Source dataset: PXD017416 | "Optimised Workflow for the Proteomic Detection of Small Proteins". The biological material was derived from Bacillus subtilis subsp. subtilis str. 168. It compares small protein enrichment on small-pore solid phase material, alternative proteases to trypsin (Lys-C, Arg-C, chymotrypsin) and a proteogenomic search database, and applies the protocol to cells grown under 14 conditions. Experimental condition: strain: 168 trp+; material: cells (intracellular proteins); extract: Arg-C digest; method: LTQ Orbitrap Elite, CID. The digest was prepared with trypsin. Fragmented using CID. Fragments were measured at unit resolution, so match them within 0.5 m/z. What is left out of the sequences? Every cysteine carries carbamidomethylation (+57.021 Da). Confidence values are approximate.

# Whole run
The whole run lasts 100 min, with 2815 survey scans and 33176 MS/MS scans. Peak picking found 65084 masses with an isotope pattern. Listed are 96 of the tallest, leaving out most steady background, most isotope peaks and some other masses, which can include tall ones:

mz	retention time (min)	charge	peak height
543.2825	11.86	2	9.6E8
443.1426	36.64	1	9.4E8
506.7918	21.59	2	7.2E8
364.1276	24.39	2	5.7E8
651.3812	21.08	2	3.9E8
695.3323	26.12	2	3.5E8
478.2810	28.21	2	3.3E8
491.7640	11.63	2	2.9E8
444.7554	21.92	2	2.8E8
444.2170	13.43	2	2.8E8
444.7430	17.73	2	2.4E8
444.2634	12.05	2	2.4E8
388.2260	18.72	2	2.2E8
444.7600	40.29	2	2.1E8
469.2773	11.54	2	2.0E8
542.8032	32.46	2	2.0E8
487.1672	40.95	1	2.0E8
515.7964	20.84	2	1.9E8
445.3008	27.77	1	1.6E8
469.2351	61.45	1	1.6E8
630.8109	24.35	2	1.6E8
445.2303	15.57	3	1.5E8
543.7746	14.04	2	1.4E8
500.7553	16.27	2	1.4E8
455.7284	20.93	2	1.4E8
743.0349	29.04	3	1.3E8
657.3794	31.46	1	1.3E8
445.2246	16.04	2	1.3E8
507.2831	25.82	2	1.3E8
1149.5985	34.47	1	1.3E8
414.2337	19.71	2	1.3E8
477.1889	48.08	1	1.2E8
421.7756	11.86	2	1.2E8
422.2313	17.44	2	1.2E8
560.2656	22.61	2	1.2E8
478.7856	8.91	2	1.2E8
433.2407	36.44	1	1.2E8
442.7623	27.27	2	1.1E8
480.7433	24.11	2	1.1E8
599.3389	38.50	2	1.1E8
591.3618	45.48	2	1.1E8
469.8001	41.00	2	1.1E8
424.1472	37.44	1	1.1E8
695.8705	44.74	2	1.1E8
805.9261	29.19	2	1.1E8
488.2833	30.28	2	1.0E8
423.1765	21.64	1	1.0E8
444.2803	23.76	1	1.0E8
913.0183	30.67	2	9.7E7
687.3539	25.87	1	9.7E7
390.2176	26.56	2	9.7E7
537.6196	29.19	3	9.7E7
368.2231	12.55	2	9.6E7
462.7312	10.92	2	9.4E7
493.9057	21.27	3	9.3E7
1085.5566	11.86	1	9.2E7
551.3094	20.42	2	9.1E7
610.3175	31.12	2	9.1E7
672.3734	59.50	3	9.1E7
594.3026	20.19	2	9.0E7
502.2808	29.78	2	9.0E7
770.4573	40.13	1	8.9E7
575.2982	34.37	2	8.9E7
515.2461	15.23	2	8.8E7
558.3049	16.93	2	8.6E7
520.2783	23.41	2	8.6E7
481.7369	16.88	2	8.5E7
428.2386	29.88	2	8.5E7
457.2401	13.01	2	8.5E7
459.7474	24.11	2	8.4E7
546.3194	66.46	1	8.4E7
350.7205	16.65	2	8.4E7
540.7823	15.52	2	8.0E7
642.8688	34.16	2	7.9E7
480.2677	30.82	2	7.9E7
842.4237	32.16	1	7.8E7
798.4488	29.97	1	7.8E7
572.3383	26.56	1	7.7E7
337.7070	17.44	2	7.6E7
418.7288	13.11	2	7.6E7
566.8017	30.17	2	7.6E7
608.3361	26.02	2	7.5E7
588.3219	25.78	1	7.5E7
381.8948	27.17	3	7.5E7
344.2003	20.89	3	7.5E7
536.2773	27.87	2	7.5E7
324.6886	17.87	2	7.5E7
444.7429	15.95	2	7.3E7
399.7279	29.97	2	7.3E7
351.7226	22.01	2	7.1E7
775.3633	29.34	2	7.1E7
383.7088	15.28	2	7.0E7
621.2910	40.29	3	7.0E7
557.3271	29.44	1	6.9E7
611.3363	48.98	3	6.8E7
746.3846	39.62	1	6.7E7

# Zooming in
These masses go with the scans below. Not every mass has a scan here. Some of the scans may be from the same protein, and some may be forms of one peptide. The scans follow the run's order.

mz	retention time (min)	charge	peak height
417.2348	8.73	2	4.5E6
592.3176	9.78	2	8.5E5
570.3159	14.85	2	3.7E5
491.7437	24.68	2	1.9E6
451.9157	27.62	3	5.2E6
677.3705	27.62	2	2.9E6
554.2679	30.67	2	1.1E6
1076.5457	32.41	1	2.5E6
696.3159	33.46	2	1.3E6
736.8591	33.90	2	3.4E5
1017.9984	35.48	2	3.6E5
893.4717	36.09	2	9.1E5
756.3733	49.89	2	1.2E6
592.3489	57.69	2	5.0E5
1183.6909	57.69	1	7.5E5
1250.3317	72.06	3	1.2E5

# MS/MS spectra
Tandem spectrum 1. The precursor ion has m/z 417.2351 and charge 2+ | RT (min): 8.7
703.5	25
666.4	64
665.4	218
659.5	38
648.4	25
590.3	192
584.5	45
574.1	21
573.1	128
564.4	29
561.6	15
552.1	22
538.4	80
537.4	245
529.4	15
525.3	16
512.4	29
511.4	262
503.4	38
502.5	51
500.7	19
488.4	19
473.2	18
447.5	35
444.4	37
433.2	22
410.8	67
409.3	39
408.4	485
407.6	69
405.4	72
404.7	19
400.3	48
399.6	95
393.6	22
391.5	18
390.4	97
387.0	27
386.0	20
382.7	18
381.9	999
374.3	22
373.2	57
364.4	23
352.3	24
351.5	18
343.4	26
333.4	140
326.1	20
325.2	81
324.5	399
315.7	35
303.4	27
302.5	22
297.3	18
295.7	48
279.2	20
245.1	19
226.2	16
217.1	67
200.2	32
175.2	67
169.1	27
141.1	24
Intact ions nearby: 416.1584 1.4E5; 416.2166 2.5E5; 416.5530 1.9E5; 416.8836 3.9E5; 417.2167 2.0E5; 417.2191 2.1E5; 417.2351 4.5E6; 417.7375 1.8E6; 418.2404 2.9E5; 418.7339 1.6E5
ID: APQFSKR
Conf.: fairly confident, 90%
Labelled peaks: y6^2 at 381.9, p-H2O^2 at 408.4, y5-H2O^2 at 324.5, y4 at 537.4, y5 at 665.4, y5^2 at 333.4, y3 at 390.4, y4 M+1 at 538.4, y1 at 175.2, y5 M+1 at 666.4, b6 at 659.5, b4 at 444.4, b2 at 169.1, y2 at 303.4, y5-NH3 at 648.4, a2 at 141.1, b3-H2O at 279.2, y3 M+1 at 391.5

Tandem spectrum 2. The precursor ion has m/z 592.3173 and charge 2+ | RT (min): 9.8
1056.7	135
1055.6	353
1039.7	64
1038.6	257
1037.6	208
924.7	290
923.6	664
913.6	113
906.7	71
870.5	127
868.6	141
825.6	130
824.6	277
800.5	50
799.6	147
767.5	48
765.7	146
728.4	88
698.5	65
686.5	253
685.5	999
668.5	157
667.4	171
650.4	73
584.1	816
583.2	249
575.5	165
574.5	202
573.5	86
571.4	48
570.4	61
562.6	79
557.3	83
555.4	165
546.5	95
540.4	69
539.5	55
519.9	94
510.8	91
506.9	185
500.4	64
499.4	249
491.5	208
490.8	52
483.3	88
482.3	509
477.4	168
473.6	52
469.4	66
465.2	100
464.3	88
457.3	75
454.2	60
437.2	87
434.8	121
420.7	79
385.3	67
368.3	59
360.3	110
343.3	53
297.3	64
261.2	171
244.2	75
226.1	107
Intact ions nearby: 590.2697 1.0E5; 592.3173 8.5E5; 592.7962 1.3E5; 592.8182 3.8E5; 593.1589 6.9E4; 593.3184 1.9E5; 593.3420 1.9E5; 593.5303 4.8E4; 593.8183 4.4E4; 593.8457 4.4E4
ID: KGQANPPMVNK
Conf.: confident, 99%
Labelled peaks: y6 at 685.5, b9 at 923.6, b5-NH3 at 482.3, y10 at 1055.6, b9 M+1 at 924.7, b8 at 824.6, y10-NH3 at 1038.6, y6 M+1 at 686.5, b5 at 499.4, y4 at 491.5, b10 at 1037.6, y2 at 261.2, y7 at 799.6, y10 M+1 at 1056.7, b8 M+1 at 825.6, y8 at 870.5, y3 at 360.3, b5-NH3 M+1 at 483.3, y2-NH3 at 244.2, b9-NH3 at 906.7, b4 at 385.3, y10-NH3 M+1 at 1039.7, b3-NH3 at 297.3, b5 M+1 at 500.4, y5-H2O at 570.4, b4-NH3 at 368.3, y7 M+1 at 800.5

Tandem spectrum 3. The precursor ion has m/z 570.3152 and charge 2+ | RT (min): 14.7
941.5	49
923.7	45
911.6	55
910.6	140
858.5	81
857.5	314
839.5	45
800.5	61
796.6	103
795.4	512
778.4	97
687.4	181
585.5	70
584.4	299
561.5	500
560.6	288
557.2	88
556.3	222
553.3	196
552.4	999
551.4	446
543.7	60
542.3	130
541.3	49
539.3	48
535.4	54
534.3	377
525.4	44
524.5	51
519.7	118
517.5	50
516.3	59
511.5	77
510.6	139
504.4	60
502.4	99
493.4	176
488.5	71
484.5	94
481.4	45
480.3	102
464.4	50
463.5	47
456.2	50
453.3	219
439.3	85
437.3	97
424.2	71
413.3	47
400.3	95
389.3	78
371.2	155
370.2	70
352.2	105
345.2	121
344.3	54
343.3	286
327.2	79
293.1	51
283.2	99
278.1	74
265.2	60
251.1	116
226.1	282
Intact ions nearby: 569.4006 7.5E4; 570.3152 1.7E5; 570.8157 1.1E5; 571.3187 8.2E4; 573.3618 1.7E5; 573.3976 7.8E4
ID: not identified

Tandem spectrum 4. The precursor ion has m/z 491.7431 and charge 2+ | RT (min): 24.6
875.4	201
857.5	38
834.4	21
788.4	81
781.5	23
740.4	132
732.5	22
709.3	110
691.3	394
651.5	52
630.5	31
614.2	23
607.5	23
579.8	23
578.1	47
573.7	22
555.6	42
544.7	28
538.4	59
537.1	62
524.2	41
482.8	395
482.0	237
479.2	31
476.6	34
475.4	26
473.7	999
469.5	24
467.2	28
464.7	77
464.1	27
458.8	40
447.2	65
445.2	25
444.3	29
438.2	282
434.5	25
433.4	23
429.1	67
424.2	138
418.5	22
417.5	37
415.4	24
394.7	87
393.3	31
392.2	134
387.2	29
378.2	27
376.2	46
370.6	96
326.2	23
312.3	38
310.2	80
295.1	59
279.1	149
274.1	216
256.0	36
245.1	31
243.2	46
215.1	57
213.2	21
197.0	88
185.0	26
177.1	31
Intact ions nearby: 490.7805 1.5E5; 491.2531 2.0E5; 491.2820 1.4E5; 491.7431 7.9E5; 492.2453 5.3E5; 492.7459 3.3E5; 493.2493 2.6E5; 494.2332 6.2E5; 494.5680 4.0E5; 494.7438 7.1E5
ID: EISEHIPSA
Conf.: confident, 99%
Labelled peaks: p-H2O^2 at 482.8, b6-H2O at 691.3, y3 at 274.1, b8-H2O at 875.4, y7 at 740.4, b6 at 709.3, y7^2 at 370.6, b7-H2O at 788.4, a2 at 215.1, b2 at 243.2, y5 at 524.2, b3-H2O at 312.3, y2 at 177.1, y4 at 387.2

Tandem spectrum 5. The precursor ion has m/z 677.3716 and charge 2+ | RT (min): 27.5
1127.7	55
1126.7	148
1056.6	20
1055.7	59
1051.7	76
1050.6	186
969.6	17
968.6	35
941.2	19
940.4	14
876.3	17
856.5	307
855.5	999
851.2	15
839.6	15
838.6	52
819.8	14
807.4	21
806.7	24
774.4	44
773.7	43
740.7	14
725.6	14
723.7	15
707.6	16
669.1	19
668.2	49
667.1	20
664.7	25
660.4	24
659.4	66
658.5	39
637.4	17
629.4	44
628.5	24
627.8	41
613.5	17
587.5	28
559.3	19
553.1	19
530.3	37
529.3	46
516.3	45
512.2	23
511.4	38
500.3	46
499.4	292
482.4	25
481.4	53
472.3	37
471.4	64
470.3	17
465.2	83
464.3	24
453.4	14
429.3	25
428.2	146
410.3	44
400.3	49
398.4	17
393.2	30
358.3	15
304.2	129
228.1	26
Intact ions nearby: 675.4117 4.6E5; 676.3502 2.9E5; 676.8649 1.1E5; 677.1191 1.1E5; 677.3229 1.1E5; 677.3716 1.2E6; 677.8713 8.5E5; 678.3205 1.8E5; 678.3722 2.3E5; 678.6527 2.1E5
ID: VKASIPELPDER
Conf.: confident, 99%
Labelled peaks: y7 at 855.5, y7 M+1 at 856.5, b5 at 499.4, b10 at 1050.6, y10 at 1126.7, y7^2 at 428.2, y2 at 304.2, b10 M+1 at 1051.7, a5 at 471.4, y9 at 1055.7, y10 M+1 at 1127.7, b5-H2O at 481.4, b8 at 838.6, b5 M+1 at 500.3, y4 at 516.3, y5 at 629.4, y8 at 968.6, b2 at 228.1, y9 M+1 at 1056.6, y8 M+1 at 969.6, b8 M+1 at 839.6

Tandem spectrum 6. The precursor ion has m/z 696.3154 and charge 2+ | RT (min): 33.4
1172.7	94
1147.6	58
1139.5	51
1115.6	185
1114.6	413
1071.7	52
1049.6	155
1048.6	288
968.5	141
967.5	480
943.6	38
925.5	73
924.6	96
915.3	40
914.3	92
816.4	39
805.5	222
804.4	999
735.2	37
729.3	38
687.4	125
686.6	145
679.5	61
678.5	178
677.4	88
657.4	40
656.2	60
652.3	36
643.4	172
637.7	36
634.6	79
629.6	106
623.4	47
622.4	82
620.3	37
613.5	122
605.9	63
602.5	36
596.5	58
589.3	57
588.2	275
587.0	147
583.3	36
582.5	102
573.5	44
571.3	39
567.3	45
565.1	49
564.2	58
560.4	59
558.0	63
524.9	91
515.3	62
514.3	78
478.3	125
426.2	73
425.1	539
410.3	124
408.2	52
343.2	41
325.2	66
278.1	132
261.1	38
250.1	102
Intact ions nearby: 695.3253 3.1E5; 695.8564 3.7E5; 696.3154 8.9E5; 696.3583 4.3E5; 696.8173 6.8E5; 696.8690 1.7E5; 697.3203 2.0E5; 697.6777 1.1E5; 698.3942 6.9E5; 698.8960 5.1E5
ID: NYFYPDNPKAY
Conf.: confident, 99%
Labelled peaks: y7 at 804.4, b3 at 425.1, y8 at 967.5, y9 at 1114.6, b4 at 588.2, y7 M+1 at 805.5, y9 M+1 at 1115.6, y8 M+1 at 968.5, b2 at 278.1, y4 at 478.3, a2 at 250.1, b7 at 914.3, b3 M+1 at 426.2, a4 at 560.4, b4 M+1 at 589.3, b3-NH3 at 408.2, b9 at 1139.5, b7 M+1 at 915.3, b4-NH3 at 571.3, b2-NH3 at 261.1

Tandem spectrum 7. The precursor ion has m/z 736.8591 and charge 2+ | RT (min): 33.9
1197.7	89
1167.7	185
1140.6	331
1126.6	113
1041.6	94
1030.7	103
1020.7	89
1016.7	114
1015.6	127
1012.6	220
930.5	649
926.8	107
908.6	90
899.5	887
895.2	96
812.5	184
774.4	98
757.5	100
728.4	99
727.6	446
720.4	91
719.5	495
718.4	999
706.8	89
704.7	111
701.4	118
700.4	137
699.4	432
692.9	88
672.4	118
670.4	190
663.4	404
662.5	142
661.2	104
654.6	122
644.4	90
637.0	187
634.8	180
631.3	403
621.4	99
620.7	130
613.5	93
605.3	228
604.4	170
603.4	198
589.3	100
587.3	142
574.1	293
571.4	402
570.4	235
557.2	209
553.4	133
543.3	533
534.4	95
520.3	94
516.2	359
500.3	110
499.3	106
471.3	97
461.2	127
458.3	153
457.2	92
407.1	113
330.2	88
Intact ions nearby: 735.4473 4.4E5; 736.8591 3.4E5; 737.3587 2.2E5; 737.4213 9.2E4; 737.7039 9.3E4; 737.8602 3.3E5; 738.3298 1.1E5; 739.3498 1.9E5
ID: CDANISLRPIGQE
Conf.: confident, 99%
Labelled peaks: y8 at 899.5, b8 at 930.5, y5 at 543.3, p-H2O^2 at 727.6, y6 at 699.4, b12^2 at 663.4, b10 at 1140.6, b5 at 574.1, y9 at 1012.6, b5-NH3 at 557.2, y7 at 812.5, y6 M+1 at 700.4, b4 at 461.2, y10 at 1126.6, b6 at 661.2, b7 at 774.4, y11 at 1197.7

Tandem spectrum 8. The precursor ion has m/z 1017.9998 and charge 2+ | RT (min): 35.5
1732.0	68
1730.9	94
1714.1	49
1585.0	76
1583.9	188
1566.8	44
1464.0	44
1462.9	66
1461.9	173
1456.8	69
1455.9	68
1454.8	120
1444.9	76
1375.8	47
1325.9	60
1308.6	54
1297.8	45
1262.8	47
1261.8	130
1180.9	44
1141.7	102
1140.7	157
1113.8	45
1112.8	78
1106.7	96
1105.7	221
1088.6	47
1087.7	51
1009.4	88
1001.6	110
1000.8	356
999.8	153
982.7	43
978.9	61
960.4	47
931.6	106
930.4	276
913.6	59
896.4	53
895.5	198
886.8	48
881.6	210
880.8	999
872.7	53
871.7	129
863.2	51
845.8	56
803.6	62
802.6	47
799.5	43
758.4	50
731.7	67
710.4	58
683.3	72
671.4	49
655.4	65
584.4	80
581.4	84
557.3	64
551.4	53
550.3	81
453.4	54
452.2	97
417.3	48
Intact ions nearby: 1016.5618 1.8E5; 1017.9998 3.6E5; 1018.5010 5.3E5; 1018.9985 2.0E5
Relative to scan 7, the neutral mass is about 562.28 Da heavier. Shared peaks include that scan's b8 and b10. Moved by the same mass: that scan's y5 to 1105.7 (y10 here), y6 to 1261.8 (y11 here), y8 to 1461.9 (y13 here).
ID: CDANISLRPIGQEEFGTK
Conf.: confident, 99%
Labelled peaks: y16^2 at 880.8, b8 at 930.4, y10 at 1105.7, y8 at 895.5, b14 at 1583.9, y13 at 1461.9, b10 at 1140.7, y11 at 1261.8, y16-H2O^2 at 871.7, b13 at 1454.8, b8 M+1 at 931.6, b10 M+1 at 1141.7, y4 at 452.2, y10 M+1 at 1106.7, b15 at 1730.9, p-H2O^2 at 1009.4, y5 at 581.4, y13-NH3 at 1444.9, b14 M+1 at 1585.0, b15 M+1 at 1732.0, b13 M+1 at 1455.9, y13^2 at 731.7, y13 M+1 at 1462.9, b5-NH3 at 557.3, b8-NH3 at 913.6, y6 at 710.4, y8 M+1 at 896.4, y10-H2O at 1087.7, y11 M+1 at 1262.8, a12 at 1297.8, b14-NH3 at 1566.8

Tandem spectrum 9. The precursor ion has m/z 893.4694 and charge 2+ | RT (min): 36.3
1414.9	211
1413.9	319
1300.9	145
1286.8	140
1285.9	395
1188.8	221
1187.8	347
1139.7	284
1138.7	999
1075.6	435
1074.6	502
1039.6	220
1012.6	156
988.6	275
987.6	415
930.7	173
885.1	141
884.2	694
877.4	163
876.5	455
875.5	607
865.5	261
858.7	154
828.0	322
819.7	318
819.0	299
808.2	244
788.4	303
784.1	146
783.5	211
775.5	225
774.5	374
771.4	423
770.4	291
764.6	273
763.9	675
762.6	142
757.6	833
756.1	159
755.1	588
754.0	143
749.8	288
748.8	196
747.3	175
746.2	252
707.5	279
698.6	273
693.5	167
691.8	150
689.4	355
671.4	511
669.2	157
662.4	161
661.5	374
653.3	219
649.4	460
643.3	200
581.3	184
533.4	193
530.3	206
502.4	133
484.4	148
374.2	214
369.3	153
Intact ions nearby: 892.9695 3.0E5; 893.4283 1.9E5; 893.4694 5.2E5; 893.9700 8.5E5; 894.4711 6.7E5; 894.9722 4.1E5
ID: QEQ[Deamidated]VLLSGGVIQQETR
Conf.: doubtful, 25%
Alternative assignments: Q[Deamidated]EQVLLSGGVIQQETR [doubtful, 25%]; QEQVLLSGGVIQQETR at M+1 [doubtful, 20%]; anything else [doubtful, 30%]
Labelled peaks (best match): p-H2O^2 at 884.2, y10 at 1074.6, y10 M+1 at 1075.6, y9 at 987.6, y6 at 774.5, y5 at 661.5, y11 at 1187.8, y9 M+1 at 988.6, y6 M+1 at 775.5, y11 M+1 at 1188.8, y4 at 533.4, b5-H2O at 581.3, y8 at 930.7, y5 M+1 at 662.4, b10 at 1012.6, b3-H2O at 369.3, y12 at 1300.9

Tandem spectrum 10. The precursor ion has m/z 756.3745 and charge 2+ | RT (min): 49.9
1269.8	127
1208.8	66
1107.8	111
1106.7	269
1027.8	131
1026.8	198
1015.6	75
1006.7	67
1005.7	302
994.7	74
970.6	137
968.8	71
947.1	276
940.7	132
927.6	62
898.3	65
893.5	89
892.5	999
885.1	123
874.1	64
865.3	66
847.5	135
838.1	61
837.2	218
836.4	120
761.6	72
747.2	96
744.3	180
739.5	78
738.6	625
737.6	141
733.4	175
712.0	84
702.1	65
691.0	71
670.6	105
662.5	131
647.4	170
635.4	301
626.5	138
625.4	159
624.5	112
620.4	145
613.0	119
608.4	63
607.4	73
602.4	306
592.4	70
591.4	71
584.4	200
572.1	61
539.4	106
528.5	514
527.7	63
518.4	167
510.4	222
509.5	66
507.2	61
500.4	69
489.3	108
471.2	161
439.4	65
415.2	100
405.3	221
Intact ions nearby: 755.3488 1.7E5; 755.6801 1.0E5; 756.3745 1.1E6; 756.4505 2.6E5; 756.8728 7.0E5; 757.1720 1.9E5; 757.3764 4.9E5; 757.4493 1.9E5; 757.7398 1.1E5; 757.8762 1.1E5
ID: EIYTLMNELTER
Conf.: confident, 99%
Labelled peaks: y7 at 892.5, b5-H2O at 602.4, y8 at 1005.7, y10^2 at 635.4, y9 at 1106.7, y3 at 405.3, b6-H2O at 733.4, y5 at 647.4, y4 at 518.4, b5 at 620.4, b7-H2O at 847.5, y10 at 1269.8, y9 M+1 at 1107.8, b4-H2O at 489.3, y7 M+1 at 893.5, b8 at 994.7, y6 at 761.6, y4-H2O at 500.4, y8 M+1 at 1006.7, b10 at 1208.8, b4 at 507.2

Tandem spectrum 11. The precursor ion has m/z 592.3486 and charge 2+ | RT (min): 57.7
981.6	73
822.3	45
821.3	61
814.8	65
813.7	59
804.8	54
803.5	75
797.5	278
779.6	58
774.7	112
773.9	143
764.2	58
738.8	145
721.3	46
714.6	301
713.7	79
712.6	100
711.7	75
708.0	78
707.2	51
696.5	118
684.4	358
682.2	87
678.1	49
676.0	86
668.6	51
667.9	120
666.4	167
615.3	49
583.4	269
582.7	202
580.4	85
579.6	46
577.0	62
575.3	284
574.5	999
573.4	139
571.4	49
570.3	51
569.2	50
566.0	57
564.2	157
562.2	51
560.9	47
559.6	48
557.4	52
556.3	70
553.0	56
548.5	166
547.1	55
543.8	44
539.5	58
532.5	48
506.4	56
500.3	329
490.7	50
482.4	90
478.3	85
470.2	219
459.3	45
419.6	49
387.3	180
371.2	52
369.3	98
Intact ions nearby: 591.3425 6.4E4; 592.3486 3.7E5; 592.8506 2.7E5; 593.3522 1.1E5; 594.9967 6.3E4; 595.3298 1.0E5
ID: AIADVTIIPIGT
Conf.: fairly confident, 85%
Alternative assignments: anything else [doubtful, 15%]
Labelled peaks: b7 at 684.4, y5 at 500.3, y7 at 714.6, b8 at 797.5, p-H2O^2 at 583.4, b5 at 470.2, y4 at 387.3, b7-H2O at 666.4, y4-H2O at 369.3, y10-H2O at 981.6, b8-H2O at 779.6, b4 at 371.2

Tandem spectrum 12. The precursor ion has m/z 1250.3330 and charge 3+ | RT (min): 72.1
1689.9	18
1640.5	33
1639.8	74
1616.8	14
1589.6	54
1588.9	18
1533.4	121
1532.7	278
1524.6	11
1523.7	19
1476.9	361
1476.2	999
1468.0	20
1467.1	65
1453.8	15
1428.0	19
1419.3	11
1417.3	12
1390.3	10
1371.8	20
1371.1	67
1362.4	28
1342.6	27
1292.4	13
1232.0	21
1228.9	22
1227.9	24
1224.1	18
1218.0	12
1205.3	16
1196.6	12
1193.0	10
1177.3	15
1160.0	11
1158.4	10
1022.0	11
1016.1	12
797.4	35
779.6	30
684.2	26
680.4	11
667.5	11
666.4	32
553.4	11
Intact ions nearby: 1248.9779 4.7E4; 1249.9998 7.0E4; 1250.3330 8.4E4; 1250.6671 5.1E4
ID: AIADVTIIPIGTETPSVSAYVADVQKILEGYQ[Deamidated]AEGK at M+1
Conf.: tentative, 45%
Alternative assignments: AIADVTIIPIGTETPSVSAYVADVQ[Deamidated]KILEGYQAEGK at M+1 [tentative, 45%]
Labelled peaks (best match): y28^2 at 1476.2, y29^2 at 1532.7, y31^2 at 1639.8, y26^2 at 1371.1, y28-H2O^2 at 1467.1, y30^2 at 1589.6, b8 at 797.4, b7-H2O at 666.4, y26-H2O^2 at 1362.4, y25^2 at 1342.6, b7 at 684.2, y23^2 at 1227.9, b7-H2O M+1 at 667.5

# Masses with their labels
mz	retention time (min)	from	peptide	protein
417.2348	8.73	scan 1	APQFSKR	rpsI
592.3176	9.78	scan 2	KGQANPPMVNK	gatB
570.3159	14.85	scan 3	unlabelled	-
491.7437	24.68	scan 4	EISEHIPSA	rpsI
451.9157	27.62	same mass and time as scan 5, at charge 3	VKASIPELPDER	gatB
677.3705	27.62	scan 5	VKASIPELPDER	gatB
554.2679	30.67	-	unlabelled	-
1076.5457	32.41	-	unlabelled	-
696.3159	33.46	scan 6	NYFYPDNPKAY	gatB
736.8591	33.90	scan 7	CDANISLRPIGQE	gatB
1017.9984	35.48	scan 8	CDANISLRPIGQEEFGTK	gatB
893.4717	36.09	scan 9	QEQ[Deamidated]VLLSGGVIQQETR (only a guess)	a variant or close relative of gatB, if the peptide is right
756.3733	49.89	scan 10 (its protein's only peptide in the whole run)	EIYTLMNELTER	rbsA (rests on one peptide)
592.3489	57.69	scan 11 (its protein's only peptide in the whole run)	AIADVTIIPIGT	yqgV (rests on one peptide)
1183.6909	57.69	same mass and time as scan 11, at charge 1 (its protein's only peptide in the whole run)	AIADVTIIPIGT	yqgV (rests on one peptide)
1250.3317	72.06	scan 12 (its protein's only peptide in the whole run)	AIADVTIIPIGTETPSVSAYVADVQKILEGYQ[Deamidated]AEGK at M+1 (uncertain)	yqgV (rests on one peptide)

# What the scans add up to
- Scans 1 and 4: 2 peptides of Small ribosomal subunit protein uS9 (rpsI, P21470). These scans cover residues 34-42 and 124-130 of its 130 residues.
- Scans 2, 5, 6, 7 and 8: 5 peptides of Aspartyl/glutamyl-tRNA(Asn/Gln) amidotransferase subunit B (gatB, O30509). These scans cover residues 80-90, 192-209, 289-300 and 457-467 of its 476 residues. Scan 9 may belong here too.
- Scans 11 and 12: 2 peptides of UPF0045 protein YqgV (yqgV, P54499). These scans cover residues 2-37 of its 104 residues.